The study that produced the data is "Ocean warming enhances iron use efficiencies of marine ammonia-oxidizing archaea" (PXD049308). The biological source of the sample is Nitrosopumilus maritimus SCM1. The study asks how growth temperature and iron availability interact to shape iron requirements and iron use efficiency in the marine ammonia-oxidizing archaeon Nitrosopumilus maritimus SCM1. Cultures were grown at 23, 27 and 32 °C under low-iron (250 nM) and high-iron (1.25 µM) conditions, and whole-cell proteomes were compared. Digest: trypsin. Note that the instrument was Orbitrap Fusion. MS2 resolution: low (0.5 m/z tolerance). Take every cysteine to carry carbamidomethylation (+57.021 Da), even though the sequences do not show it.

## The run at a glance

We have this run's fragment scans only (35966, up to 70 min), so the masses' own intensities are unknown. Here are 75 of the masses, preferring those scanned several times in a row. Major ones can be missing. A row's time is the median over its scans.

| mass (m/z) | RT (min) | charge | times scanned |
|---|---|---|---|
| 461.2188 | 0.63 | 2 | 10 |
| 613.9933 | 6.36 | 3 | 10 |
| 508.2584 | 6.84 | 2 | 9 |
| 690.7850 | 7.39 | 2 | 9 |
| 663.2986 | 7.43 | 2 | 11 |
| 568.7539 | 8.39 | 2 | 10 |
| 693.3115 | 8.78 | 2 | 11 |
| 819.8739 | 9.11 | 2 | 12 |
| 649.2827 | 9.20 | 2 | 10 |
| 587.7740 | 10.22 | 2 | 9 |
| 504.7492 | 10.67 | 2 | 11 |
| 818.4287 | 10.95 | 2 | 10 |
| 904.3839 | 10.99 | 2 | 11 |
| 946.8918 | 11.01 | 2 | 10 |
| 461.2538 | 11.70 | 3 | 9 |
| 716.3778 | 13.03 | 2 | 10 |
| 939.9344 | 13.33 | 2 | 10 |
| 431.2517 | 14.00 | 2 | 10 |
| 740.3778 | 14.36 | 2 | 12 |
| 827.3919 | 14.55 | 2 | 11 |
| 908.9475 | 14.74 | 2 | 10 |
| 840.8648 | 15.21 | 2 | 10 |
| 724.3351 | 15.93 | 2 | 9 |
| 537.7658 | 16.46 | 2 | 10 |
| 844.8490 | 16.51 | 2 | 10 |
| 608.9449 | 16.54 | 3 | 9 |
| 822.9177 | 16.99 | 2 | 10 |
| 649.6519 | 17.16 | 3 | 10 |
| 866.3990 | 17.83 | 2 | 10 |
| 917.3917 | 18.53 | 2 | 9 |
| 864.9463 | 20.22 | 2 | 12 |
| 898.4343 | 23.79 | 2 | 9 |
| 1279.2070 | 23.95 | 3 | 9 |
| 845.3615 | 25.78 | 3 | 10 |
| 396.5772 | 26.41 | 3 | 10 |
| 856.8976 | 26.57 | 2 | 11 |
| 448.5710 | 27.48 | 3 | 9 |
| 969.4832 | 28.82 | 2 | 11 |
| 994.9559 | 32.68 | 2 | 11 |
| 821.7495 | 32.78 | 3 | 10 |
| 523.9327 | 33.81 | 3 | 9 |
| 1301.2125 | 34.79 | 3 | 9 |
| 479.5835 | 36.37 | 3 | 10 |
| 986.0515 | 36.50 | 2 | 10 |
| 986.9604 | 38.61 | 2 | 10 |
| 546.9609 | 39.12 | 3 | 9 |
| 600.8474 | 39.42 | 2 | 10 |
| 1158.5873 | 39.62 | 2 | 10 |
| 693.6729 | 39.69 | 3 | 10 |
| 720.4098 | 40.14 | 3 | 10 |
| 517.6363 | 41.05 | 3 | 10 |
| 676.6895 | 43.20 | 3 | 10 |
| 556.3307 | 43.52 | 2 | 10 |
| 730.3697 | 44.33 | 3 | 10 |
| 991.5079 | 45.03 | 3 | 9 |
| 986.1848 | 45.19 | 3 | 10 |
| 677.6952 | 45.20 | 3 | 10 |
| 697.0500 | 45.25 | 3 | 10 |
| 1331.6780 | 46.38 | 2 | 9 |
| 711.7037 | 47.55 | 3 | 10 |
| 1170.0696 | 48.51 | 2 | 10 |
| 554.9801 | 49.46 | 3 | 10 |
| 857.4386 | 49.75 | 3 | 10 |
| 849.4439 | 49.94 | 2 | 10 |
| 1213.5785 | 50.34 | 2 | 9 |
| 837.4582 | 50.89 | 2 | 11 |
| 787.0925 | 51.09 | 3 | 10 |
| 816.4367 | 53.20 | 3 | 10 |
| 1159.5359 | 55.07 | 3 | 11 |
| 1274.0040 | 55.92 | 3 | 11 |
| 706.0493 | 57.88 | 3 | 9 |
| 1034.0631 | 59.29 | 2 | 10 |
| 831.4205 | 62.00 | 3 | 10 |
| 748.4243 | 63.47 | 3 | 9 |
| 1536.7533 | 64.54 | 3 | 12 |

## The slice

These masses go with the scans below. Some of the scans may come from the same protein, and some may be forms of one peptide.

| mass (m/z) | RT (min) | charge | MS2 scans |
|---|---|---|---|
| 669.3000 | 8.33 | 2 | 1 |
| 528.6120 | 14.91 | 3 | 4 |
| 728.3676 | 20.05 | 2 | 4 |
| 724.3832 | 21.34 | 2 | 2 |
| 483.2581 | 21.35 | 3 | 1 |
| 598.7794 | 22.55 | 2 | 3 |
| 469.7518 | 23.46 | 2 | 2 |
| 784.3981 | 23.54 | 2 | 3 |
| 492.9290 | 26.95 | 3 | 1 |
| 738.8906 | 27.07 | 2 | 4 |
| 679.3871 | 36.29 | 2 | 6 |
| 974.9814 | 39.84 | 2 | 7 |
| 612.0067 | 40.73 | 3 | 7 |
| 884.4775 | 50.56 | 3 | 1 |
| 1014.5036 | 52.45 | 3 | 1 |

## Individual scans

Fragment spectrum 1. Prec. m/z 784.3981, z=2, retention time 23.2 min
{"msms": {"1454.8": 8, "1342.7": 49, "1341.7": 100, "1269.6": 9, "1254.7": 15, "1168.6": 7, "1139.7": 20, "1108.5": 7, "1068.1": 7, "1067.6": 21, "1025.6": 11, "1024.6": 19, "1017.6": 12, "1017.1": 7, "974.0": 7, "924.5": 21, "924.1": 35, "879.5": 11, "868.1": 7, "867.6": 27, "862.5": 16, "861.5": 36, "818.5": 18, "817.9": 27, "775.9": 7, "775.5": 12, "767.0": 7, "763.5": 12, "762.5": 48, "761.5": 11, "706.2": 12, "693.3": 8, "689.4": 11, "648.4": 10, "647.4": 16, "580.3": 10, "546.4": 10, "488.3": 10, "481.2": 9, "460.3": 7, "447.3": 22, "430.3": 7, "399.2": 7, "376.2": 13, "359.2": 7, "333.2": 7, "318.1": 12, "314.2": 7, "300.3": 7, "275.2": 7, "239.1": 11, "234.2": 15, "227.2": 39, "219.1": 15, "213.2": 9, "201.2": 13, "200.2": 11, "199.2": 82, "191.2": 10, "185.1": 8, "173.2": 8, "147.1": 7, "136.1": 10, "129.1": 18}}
Top candidate: ILSDDYVDTVNVSK
P(correct): 0.99
Source protein: Uncharacterized protein (Nmar_1376, A9A2N3)
Peak labels: 129.1 -> y1-H2O+ | 136.1 -> imm(Y) | 147.1 -> y1+ | 199.2 -> a2+ | 227.2 -> b2+ | 234.2 -> y2+ | 314.2 -> b3+ | 333.2 -> y3+ | 430.3 -> y4-NH3+ | 447.3 -> y4+ | 546.4 -> y5+ | 647.4 -> y6+ | 689.4 -> b6-H2O+ | 762.5 -> y7+ | 763.5 -> y7+ isotope | 775.5 -> precursor-H2O++ | 861.5 -> y8+ | 862.5 -> y8+ isotope | 1024.6 -> y9+ | 1025.6 -> y9+ isotope | 1139.7 -> y10+ | 1254.7 -> y11+ | 1341.7 -> y12+ | 1342.7 -> y12+ isotope | 1454.8 -> y13+

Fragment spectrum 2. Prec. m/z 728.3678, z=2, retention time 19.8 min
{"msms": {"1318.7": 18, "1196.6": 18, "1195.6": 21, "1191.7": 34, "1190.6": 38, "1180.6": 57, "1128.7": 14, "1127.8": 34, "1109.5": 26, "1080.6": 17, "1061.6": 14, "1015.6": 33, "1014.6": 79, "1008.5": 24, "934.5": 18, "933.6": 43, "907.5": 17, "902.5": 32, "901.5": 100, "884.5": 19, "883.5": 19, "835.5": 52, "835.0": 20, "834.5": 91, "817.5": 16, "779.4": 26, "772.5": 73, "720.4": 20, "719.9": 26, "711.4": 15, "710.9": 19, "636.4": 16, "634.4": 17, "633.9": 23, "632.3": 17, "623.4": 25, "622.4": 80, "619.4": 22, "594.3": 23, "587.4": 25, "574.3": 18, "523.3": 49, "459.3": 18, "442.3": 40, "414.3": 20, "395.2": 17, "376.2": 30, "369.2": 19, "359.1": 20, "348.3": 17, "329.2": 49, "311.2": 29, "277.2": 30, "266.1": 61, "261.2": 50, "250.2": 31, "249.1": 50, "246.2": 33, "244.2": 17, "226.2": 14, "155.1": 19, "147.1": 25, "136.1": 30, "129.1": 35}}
Top candidate: HQEQVPTLFDNK
P(correct): 0.99
Source protein: A-type ATP synthase subunit I (Nmar_1693, A9A2R2)
Peak labels: 129.1 -> y1-H2O+ | 147.1 -> y1+ | 244.2 -> y2-NH3+ | 249.1 -> b2-NH3+ | 261.2 -> y2+ | 266.1 -> b2+ | 359.1 -> y3-NH3+ | 369.2 -> y6++ | 376.2 -> y3+ | 395.2 -> b3+ | 523.3 -> y4+ | 594.3 -> a5+ | 619.4 -> y5-NH3+ | 622.4 -> b5+ | 623.4 -> b5+ isotope | 636.4 -> y5+ | 817.5 -> y7-NH3+ | 834.5 -> y7+ | 933.6 -> y8+ | 934.5 -> y8+ isotope | 1061.6 -> y9+ | 1080.6 -> b9+ | 1190.6 -> y10+ | 1191.7 -> y10+ isotope | 1195.6 -> b10+ | 1196.6 -> b10+ isotope | 1318.7 -> y11+

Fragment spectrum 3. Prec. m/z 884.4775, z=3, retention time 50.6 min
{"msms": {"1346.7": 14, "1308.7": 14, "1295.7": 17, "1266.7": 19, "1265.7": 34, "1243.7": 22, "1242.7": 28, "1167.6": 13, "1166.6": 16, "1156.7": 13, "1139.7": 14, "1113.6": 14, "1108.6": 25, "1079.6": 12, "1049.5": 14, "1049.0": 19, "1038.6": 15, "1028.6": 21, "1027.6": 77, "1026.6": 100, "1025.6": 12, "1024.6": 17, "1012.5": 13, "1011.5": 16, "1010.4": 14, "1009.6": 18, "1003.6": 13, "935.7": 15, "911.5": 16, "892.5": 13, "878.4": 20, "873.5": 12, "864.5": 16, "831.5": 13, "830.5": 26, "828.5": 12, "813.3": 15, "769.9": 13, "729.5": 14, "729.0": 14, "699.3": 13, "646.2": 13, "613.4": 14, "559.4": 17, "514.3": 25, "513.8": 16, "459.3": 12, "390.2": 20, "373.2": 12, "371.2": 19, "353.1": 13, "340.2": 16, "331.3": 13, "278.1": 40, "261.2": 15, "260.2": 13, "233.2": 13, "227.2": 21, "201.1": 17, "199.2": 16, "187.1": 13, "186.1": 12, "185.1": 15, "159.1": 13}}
Top candidate: unassigned

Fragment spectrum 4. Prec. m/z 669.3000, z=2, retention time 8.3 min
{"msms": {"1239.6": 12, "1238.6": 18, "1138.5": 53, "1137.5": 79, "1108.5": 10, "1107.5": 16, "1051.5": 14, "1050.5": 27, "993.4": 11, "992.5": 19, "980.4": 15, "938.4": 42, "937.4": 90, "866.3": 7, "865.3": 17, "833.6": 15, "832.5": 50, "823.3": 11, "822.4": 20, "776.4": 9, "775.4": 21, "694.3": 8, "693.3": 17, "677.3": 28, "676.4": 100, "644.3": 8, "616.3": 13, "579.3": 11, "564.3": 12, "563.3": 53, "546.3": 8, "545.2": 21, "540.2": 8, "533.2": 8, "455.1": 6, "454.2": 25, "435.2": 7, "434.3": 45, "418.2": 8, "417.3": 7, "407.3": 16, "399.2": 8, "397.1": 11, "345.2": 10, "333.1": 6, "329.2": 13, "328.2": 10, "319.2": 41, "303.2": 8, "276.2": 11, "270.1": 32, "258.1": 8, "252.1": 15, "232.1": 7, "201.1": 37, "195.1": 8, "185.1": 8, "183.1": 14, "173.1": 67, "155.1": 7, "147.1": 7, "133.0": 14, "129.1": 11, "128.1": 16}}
Top candidate: VTSIDENGDMEK
P(correct): 0.99
Source protein: Uncharacterized protein (Nmar_1174, A9A5R5)
Peak labels: 147.1 -> y1+ | 173.1 -> a2+ | 183.1 -> b2-H2O+ | 201.1 -> b2+ | 258.1 -> y2-H2O+ | 270.1 -> b3-H2O+ | 276.2 -> y2+ | 407.3 -> y3+ | 579.3 -> y5+ | 693.3 -> y6+ | 694.3 -> y6+ isotope | 822.4 -> y7+ | 823.3 -> y7+ isotope | 937.4 -> y8+ | 938.4 -> y8+ isotope | 1050.5 -> y9+ | 1051.5 -> y9+ isotope | 1137.5 -> y10+ | 1138.5 -> y10+ isotope | 1238.6 -> y11+ | 1239.6 -> y11+ isotope

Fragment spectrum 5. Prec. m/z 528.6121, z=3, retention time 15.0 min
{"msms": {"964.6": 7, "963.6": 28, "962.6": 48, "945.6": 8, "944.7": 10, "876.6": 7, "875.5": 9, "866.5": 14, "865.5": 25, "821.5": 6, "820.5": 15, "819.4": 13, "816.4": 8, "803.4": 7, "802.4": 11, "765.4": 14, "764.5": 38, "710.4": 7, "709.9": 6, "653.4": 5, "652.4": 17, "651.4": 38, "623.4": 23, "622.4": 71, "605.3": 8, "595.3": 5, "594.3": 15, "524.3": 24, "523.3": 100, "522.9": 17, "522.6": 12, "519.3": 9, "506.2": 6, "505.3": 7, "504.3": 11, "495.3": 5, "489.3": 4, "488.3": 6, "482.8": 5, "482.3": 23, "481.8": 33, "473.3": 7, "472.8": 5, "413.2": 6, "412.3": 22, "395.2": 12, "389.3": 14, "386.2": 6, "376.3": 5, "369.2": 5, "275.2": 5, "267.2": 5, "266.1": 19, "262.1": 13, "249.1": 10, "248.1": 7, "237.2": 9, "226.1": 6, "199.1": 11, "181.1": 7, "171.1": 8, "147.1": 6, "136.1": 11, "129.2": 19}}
Relative to scan 2, this peptide measures about 128.09 Da heavier. Recurring here: that scan's b2+, b3+, b5+ and y1+. Shifted by that mass: that scan's y2+ to 389.3 (y3+ here), y3+ to 504.3 (y4+ here), y4+ to 651.4 (y5+ here), y5+ to 764.5 (y6+ here), y7+ to 962.6 (y8+ here).
Top candidate: HQEQVPTLFDNKK
P(correct): 0.99
Source protein: A-type ATP synthase subunit I (Nmar_1693, A9A2R2)
Peak labels: 129.2 -> y1-H2O+ | 147.1 -> y1+ | 248.1 -> b2-H2O+ | 249.1 -> b2-NH3+ | 262.1 -> b4++ | 266.1 -> b2+ | 275.2 -> y2+ | 389.3 -> y3+ | 395.2 -> b3+ | 481.8 -> y8++ | 495.3 -> a4+ | 504.3 -> y4+ | 523.3 -> b4+ | 524.3 -> b4+ isotope | 594.3 -> a5+ | 605.3 -> b5-NH3+ | 622.4 -> b5+ | 623.4 -> b5+ isotope | 651.4 -> y5+ | 652.4 -> y5+ isotope | 710.4 -> b12-H2O++ | 764.5 -> y6+ | 765.4 -> y6+ isotope | 802.4 -> b7-H2O+ | 803.4 -> b7-H2O+ isotope | 820.5 -> b7+ | 821.5 -> b7+ isotope | 865.5 -> y7+ | 866.5 -> y7+ isotope | 962.6 -> y8+ | 963.6 -> y8+ isotope

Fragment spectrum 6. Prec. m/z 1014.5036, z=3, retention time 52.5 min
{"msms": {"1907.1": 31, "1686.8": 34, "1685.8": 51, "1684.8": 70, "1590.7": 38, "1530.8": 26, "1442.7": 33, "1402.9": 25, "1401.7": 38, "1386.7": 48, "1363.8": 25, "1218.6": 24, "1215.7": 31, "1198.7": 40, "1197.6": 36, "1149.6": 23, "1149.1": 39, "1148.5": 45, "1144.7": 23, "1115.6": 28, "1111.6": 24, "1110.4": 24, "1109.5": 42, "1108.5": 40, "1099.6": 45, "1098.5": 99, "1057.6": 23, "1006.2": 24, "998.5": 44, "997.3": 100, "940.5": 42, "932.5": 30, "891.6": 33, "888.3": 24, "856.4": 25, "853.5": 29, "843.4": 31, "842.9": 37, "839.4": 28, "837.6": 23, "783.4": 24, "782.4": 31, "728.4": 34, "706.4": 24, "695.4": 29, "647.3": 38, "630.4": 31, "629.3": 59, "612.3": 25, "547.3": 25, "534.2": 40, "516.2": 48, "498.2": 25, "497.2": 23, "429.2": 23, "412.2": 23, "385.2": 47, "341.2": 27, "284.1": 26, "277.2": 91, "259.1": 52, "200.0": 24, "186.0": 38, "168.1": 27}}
Top candidate: TVTTMIVPEGNTLPWGFVTGSASEYVER
P(correct): 0.99
Source protein: Uncharacterized protein (Nmar_1174, A9A5R5)
Peak labels: 284.1 -> b3-H2O+ | 385.2 -> b4-H2O+ or y3-H2O+ | 516.2 -> b5-H2O+ | 534.2 -> b5+ | 629.3 -> b6-H2O+ | 630.4 -> b6-H2O+ isotope | 647.3 -> b6+ | 695.4 -> y5+ | 782.4 -> y6+ | 842.9 -> y15++ | 843.4 -> b8+ | 853.5 -> y7+ | 940.5 -> y8+ | 997.3 -> y9+ | 998.5 -> y9+ isotope | 1098.5 -> y10+ | 1099.6 -> y10+ isotope | 1115.6 -> a11+ | 1148.5 -> y21++ | 1197.6 -> y11+ | 1401.7 -> y13+ | 1402.9 -> y13+ isotope | 1684.8 -> y15+ | 1685.8 -> y15+ isotope

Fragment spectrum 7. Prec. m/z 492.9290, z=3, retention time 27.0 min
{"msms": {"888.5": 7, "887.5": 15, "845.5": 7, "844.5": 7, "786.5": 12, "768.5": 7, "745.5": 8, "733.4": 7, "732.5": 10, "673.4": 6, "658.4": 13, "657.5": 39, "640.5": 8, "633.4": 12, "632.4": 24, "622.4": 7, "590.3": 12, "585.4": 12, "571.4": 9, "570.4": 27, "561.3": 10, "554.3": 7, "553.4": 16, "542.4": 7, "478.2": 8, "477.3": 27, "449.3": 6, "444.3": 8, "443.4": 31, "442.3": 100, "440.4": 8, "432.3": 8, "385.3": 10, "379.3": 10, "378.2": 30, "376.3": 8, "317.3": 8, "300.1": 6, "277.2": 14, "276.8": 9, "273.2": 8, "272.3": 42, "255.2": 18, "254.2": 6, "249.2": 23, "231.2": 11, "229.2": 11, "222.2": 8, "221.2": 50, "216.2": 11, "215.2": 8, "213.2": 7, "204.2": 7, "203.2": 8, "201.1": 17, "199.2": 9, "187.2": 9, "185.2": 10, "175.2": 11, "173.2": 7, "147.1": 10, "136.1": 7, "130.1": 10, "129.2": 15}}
Top candidate: TFEVITESQGIPR
P(correct): 0.99
Source protein: A-type ATP synthase subunit I (Nmar_1693, A9A2R2)
Peak labels: 175.2 -> y1+ | 221.2 -> a2+ | 231.2 -> b2-H2O+ | 249.2 -> b2+ | 254.2 -> y2-H2O+ | 255.2 -> y2-NH3+ | 272.3 -> y2+ | 378.2 -> b3+ | 379.3 -> b3+ isotope | 385.3 -> y3+ | 442.3 -> y4+ | 443.4 -> y4+ isotope | 449.3 -> a4+ | 477.3 -> b4+ | 478.2 -> b4+ isotope | 553.4 -> y5-NH3+ | 554.3 -> y5-NH3+ isotope | 570.4 -> y5+ | 571.4 -> y5+ isotope | 590.3 -> b5+ | 657.5 -> y6+ | 658.4 -> y6+ isotope | 673.4 -> b6-H2O+ | 768.5 -> y7-H2O+ | 786.5 -> y7+ | 887.5 -> y8+ | 888.5 -> y8+ isotope

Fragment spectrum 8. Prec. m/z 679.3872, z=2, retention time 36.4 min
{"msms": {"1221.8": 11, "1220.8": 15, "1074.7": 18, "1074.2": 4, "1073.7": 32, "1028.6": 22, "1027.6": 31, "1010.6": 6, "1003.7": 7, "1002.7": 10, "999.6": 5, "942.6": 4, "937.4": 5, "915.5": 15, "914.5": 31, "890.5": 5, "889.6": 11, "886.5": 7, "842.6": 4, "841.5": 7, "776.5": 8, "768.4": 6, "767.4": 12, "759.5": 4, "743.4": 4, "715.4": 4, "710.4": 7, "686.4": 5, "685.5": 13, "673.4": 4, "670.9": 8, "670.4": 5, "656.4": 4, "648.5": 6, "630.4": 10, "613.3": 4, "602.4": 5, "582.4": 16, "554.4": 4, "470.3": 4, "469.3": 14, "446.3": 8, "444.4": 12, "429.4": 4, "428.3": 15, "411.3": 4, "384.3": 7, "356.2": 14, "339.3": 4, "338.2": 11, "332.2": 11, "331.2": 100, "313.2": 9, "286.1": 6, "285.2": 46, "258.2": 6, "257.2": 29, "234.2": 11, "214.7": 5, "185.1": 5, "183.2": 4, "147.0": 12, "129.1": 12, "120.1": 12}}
Top candidate: HFALIQGFIPSK
P(correct): 0.99
Source protein: A-type ATP synthase subunit I (Nmar_1693, A9A2R2)
Peak labels: 120.1 -> imm(F) | 129.1 -> y1-H2O+ | 147.0 -> y1+ | 234.2 -> y2+ | 257.2 -> a2+ | 285.2 -> b2+ | 313.2 -> y3-H2O+ | 331.2 -> y3+ | 338.2 -> b3-H2O+ | 356.2 -> b3+ | 384.3 -> b7++ | 444.4 -> y4+ | 469.3 -> b4+ | 470.3 -> b4+ isotope | 554.4 -> a5+ | 582.4 -> b5+ | 630.4 -> y6-H2O+ | 648.5 -> y6+ | 670.4 -> precursor-H2O++ | 710.4 -> b6+ | 759.5 -> y7-NH3+ | 767.4 -> b7+ | 768.4 -> b7+ isotope | 776.5 -> y7+ | 886.5 -> a8+ | 889.6 -> y8+ | 890.5 -> y8+ isotope | 914.5 -> b8+ | 915.5 -> b8+ isotope | 999.6 -> a9+ | 1002.7 -> y9+ | 1003.7 -> y9+ isotope | 1010.6 -> b9-NH3+ | 1027.6 -> b9+ | 1028.6 -> b9+ isotope | 1073.7 -> y10+ | 1220.8 -> y11+ | 1221.8 -> y11+ isotope

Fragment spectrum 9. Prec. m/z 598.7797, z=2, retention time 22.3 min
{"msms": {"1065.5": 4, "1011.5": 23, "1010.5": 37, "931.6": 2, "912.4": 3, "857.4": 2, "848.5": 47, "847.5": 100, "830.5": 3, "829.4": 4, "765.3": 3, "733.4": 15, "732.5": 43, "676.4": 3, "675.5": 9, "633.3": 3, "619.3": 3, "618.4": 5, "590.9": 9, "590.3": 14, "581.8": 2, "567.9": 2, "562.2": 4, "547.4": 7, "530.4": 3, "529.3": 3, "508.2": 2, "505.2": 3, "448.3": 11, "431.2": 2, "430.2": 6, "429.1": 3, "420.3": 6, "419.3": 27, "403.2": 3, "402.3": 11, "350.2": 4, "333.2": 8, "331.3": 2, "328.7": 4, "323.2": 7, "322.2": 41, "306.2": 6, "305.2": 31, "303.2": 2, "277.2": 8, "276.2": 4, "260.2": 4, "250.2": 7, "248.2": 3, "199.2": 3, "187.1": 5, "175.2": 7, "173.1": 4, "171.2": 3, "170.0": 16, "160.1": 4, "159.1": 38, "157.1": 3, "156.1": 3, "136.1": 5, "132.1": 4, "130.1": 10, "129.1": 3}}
Top candidate: WYDGGAQPFR
P(correct): 0.99
Source protein: A-type ATP synthase subunit I (Nmar_1693, A9A2R2)
Peak labels: 136.1 -> imm(Y) | 175.2 -> y1+ | 305.2 -> y2-NH3+ | 322.2 -> y2+ or a2+ | 333.2 -> b2-NH3+ | 350.2 -> b2+ | 402.3 -> y3-NH3+ | 403.2 -> y3-NH3+ isotope | 419.3 -> y3+ | 420.3 -> y3+ isotope | 529.3 -> y4-H2O+ | 530.4 -> y4-NH3+ | 547.4 -> y4+ | 618.4 -> y5+ | 675.5 -> y6+ | 676.4 -> y6+ isotope | 732.5 -> y7+ | 733.4 -> y7+ isotope | 829.4 -> y8-H2O+ | 847.5 -> y8+ | 848.5 -> y8+ isotope | 857.4 -> b8-H2O+ | 1010.5 -> y9+ | 1011.5 -> y9+ isotope

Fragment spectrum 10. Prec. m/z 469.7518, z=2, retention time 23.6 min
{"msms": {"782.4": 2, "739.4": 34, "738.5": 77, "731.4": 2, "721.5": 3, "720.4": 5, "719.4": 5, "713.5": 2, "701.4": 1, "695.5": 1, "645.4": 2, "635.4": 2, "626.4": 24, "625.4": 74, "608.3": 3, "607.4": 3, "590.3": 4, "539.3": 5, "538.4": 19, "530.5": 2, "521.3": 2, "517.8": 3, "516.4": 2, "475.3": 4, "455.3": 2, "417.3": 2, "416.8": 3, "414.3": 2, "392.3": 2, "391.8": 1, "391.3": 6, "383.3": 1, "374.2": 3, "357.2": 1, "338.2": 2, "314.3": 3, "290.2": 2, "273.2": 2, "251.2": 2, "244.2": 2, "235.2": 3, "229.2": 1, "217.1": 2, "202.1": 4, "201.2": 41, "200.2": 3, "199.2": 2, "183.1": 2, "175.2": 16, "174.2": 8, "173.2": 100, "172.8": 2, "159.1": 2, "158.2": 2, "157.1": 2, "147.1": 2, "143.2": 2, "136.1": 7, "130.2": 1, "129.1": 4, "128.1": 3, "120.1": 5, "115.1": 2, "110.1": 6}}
Top candidate: SIISFTDR
P(correct): 0.99
Source protein: Uncharacterized protein (Nmar_0051, A9A542)
Peak labels: 120.1 -> imm(F) | 173.2 -> a2+ | 175.2 -> y1+ | 201.2 -> b2+ | 273.2 -> y2-NH3+ | 314.3 -> b3+ | 374.2 -> y3-NH3+ | 391.3 -> y3+ | 538.4 -> y4+ | 539.3 -> y4+ isotope | 607.4 -> y5-H2O+ | 625.4 -> y5+ | 626.4 -> y5+ isotope | 738.5 -> y6+ | 739.4 -> y6+ isotope

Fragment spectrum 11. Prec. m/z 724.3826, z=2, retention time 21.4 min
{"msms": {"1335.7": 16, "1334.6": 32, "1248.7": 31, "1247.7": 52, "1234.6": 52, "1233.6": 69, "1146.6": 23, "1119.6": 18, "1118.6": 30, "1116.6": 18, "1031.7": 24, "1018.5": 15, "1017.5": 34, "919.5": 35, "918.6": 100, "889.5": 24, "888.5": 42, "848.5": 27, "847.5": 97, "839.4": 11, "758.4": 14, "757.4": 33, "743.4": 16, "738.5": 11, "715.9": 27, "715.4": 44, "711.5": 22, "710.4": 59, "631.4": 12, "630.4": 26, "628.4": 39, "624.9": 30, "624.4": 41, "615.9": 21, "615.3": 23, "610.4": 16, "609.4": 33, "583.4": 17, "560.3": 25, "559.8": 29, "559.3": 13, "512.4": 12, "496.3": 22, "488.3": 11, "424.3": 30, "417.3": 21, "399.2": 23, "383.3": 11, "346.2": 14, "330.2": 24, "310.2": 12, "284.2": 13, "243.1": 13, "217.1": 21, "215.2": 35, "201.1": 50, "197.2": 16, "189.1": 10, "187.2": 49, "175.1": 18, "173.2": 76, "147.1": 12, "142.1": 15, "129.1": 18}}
Top candidate: TVESLAHTISYAR
P(correct): 0.99
Source protein: A-type ATP synthase subunit I (Nmar_1693, A9A2R2)
Peak labels: 173.2 -> a2+ | 175.1 -> y1+ | 201.1 -> b2+ | 330.2 -> b3+ | 399.2 -> b4-H2O+ | 417.3 -> b4+ | 424.3 -> y7++ | 496.3 -> y4+ | 512.4 -> b5-H2O+ | 559.8 -> y10++ | 583.4 -> b6-H2O+ | 609.4 -> y5+ | 610.4 -> y5+ isotope | 624.4 -> y11++ | 710.4 -> y6+ | 711.5 -> y6+ isotope | 715.4 -> precursor-H2O++ | 738.5 -> b7+ | 839.4 -> b8+ | 847.5 -> y7+ | 848.5 -> y7+ isotope | 918.6 -> y8+ | 919.5 -> y8+ isotope | 1031.7 -> y9+ | 1118.6 -> y10+ | 1119.6 -> y10+ isotope | 1247.7 -> y11+ | 1248.7 -> y11+ isotope

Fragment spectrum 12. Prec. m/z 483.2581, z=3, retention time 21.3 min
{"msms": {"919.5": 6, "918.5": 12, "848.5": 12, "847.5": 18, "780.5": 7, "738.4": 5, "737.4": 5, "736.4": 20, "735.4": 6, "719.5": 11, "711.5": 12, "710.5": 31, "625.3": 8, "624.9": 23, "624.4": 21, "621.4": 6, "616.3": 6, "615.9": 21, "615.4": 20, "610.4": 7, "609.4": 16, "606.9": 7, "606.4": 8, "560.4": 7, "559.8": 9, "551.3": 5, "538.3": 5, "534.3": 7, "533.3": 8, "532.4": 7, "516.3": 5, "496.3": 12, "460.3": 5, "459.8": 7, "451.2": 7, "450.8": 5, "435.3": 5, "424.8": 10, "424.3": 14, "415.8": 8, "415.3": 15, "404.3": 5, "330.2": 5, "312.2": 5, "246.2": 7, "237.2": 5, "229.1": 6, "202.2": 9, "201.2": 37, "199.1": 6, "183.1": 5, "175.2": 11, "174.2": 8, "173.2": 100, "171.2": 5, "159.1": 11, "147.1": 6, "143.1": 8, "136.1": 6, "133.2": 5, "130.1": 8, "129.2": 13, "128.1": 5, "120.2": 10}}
Same neutral mass as scan 11, at another charge and at about the same time. Recurring here: scan 11's y4+, y5+, y6+, y7+, y7++, y8+, y10++ and y11++.
Top candidate: TVESLAHTISYAR
P(correct): 0.99
Source protein: A-type ATP synthase subunit I (Nmar_1693, A9A2R2)
Peak labels: 136.1 -> imm(Y) | 173.2 -> a2+ | 175.2 -> y1+ | 183.1 -> b2-H2O+ | 201.2 -> b2+ | 229.1 -> y2-NH3+ | 246.2 -> y2+ | 312.2 -> b3-H2O+ | 330.2 -> b3+ | 415.3 -> y7-H2O++ | 424.3 -> y7++ | 459.8 -> y8++ | 496.3 -> y4+ | 516.3 -> y9++ | 559.8 -> y10++ | 609.4 -> y5+ | 610.4 -> y5+ isotope | 615.4 -> y11-H2O++ | 624.4 -> y11++ | 710.5 -> y6+ | 711.5 -> y6+ isotope | 738.4 -> b7+ | 847.5 -> y7+ | 848.5 -> y7+ isotope | 918.5 -> y8+ | 919.5 -> y8+ isotope

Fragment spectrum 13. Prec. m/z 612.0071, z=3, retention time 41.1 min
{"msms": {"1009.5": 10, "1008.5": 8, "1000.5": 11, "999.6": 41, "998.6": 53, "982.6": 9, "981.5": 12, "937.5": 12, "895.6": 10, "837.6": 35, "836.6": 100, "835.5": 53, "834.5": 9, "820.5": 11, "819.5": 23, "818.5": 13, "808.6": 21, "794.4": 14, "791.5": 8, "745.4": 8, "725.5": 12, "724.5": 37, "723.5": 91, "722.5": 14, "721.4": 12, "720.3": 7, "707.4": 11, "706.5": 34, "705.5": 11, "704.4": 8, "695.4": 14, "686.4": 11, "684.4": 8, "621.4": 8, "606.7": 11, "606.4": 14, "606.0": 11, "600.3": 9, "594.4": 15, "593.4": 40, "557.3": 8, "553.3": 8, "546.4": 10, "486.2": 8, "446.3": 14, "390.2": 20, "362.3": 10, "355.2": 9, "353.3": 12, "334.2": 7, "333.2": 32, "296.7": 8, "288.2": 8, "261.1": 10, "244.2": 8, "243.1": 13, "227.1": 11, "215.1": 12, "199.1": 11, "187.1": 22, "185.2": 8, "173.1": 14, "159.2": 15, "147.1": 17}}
Top candidate: QVRPELIYNQFIWK
P(correct): 0.99
Source protein: A-type ATP synthase subunit I (Nmar_1693, A9A2R2)
Peak labels: 147.1 -> y1+ | 159.2 -> imm(W) | 333.2 -> y2+ | 362.3 -> b6++ | 446.3 -> y3+ | 557.3 -> b9++ | 593.4 -> y4+ | 594.4 -> y4+ isotope | 606.4 -> precursor-H2O+++ | 621.4 -> b10++ | 704.4 -> y5-NH3+ | 705.5 -> b6-H2O+ | 706.5 -> b6-NH3+ | 707.4 -> b6-NH3+ isotope | 721.4 -> y5+ | 723.5 -> b6+ | 724.5 -> b6+ isotope | 835.5 -> y6+ | 836.6 -> b7+ | 837.6 -> b7+ isotope | 981.5 -> y7-NH3+ or b8-H2O+ | 998.6 -> y7+

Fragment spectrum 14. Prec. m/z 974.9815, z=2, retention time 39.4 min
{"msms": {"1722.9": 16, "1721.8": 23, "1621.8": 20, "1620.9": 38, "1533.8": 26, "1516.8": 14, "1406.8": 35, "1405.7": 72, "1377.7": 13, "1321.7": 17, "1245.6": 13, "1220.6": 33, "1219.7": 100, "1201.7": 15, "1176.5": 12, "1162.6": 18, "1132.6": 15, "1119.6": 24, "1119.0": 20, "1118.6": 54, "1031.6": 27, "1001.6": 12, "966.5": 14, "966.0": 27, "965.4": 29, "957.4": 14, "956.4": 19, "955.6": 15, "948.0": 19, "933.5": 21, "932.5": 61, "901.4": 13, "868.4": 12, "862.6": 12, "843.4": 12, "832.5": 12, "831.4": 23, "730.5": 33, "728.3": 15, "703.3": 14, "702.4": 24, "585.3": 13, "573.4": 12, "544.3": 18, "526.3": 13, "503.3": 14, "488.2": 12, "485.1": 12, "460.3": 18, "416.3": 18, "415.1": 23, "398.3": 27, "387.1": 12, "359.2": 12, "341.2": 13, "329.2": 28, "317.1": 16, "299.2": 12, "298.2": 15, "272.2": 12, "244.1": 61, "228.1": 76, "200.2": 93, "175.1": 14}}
Top candidate: NITSQWTSVTEEITDPK
P(correct): 0.99
Source protein: A-type ATP synthase subunit I (Nmar_1693, A9A2R2)
Peak labels: 200.2 -> a2+ | 228.1 -> b2+ | 244.1 -> y2+ | 329.2 -> b3+ | 341.2 -> y3-H2O+ | 359.2 -> y3+ | 398.3 -> b4-H2O+ | 416.3 -> b4+ | 460.3 -> y4+ | 526.3 -> b5-H2O+ | 544.3 -> b5+ | 573.4 -> y5+ | 702.4 -> y6+ | 703.3 -> y6+ isotope | 730.5 -> b6+ | 831.4 -> b7+ or y7+ | 901.4 -> b8-NH3+ | 932.5 -> y8+ | 933.5 -> y8+ isotope | 966.0 -> precursor-H2O++ | 1031.6 -> y9+ | 1118.6 -> y10+ | 1201.7 -> y11-H2O+ | 1219.7 -> y11+ | 1220.6 -> y11+ isotope | 1405.7 -> y12+ | 1406.8 -> y12+ isotope | 1516.8 -> y13-NH3+ | 1533.8 -> y13+ | 1620.9 -> y14+ | 1621.8 -> y14+ isotope | 1721.8 -> y15+ | 1722.9 -> y15+ isotope

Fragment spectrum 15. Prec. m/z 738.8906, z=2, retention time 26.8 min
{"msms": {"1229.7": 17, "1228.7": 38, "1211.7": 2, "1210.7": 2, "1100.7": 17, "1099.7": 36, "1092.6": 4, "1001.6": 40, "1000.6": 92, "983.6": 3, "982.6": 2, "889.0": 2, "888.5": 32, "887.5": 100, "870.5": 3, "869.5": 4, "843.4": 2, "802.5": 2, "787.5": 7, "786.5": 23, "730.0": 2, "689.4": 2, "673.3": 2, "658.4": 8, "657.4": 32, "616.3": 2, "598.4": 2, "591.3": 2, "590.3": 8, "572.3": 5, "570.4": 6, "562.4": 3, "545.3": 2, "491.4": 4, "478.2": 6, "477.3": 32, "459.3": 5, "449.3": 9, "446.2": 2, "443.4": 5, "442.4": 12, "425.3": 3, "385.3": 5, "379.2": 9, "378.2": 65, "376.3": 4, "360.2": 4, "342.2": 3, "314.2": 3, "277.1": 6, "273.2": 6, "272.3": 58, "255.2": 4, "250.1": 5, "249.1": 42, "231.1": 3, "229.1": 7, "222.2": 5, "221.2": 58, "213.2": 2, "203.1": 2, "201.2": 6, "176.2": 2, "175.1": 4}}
The same neutral mass as scan 7, at another charge and at about the same time. The peaks in common include that scan's y1+, y2+, y3+, y4+, y5+, y6+, y7+ and y8+.
Top candidate: TFEVITESQGIPR
P(correct): 0.99
Source protein: A-type ATP synthase subunit I (Nmar_1693, A9A2R2)
Peak labels: 175.1 -> y1+ | 221.2 -> a2+ | 231.1 -> b2-H2O+ | 249.1 -> b2+ | 255.2 -> y2-NH3+ | 272.3 -> y2+ | 360.2 -> b3-H2O+ | 378.2 -> b3+ | 379.2 -> b3+ isotope | 385.3 -> y3+ | 425.3 -> y4-NH3+ | 442.4 -> y4+ | 443.4 -> y4+ isotope | 449.3 -> a4+ | 459.3 -> b4-H2O+ | 477.3 -> b4+ | 478.2 -> b4+ isotope | 562.4 -> a5+ | 570.4 -> y5+ | 572.3 -> b5-H2O+ | 590.3 -> b5+ | 591.3 -> b5+ isotope | 657.4 -> y6+ | 658.4 -> y6+ isotope | 786.5 -> y7+ | 787.5 -> y7+ isotope | 802.5 -> b7-H2O+ | 869.5 -> y8-H2O+ | 887.5 -> y8+ | 888.5 -> y8+ isotope | 982.6 -> y9-H2O+ | 983.6 -> y9-NH3+ | 1000.6 -> y9+ | 1001.6 -> y9+ isotope | 1092.6 -> b10+ | 1099.7 -> y10+ | 1100.7 -> y10+ isotope | 1210.7 -> y11-H2O+ | 1228.7 -> y11+ | 1229.7 -> y11+ isotope

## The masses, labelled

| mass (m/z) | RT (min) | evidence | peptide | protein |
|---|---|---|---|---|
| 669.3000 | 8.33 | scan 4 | VTSIDENGDMEK | Uncharacterized protein (A9A5R5) |
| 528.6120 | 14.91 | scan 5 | HQEQVPTLFDNKK | A-type ATP synthase subunit I (A9A2R2) |
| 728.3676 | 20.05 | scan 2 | HQEQVPTLFDNK | A-type ATP synthase subunit I (A9A2R2) |
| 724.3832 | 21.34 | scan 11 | TVESLAHTISYAR | A-type ATP synthase subunit I (A9A2R2) |
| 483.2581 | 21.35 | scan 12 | TVESLAHTISYAR | A-type ATP synthase subunit I (A9A2R2) |
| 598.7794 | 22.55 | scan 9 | WYDGGAQPFR | A-type ATP synthase subunit I (A9A2R2) |
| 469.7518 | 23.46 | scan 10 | SIISFTDR | Uncharacterized protein (A9A542) |
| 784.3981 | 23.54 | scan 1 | ILSDDYVDTVNVSK | Uncharacterized protein (A9A2N3) |
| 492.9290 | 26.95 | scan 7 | TFEVITESQGIPR | A-type ATP synthase subunit I (A9A2R2) |
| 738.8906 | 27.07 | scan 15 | TFEVITESQGIPR | A-type ATP synthase subunit I (A9A2R2) |
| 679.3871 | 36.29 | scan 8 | HFALIQGFIPSK | A-type ATP synthase subunit I (A9A2R2) |
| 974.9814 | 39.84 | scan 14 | NITSQWTSVTEEITDPK | A-type ATP synthase subunit I (A9A2R2) |
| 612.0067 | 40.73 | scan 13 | QVRPELIYNQFIWK | A-type ATP synthase subunit I (A9A2R2) |
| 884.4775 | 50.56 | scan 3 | not assigned | - |
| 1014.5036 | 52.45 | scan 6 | TVTTMIVPEGNTLPWGFVTGSASEYVER | Uncharacterized protein (A9A5R5) |

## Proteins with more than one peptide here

- Scans 2, 5, 7, 8, 9, 11, 12, 13, 14 and 15: 8 peptides of A-type ATP synthase subunit I (Nmar_1693, A9A2R2). These scans cover residues 287-298, 305-334, 338-350, 597-609 and 674-697 of its 699 residues.
- Scans 4 and 6: 2 peptides of Uncharacterized protein (Nmar_1174, A9A5R5). These scans cover residues 68-95 and 129-140 of its 161 residues.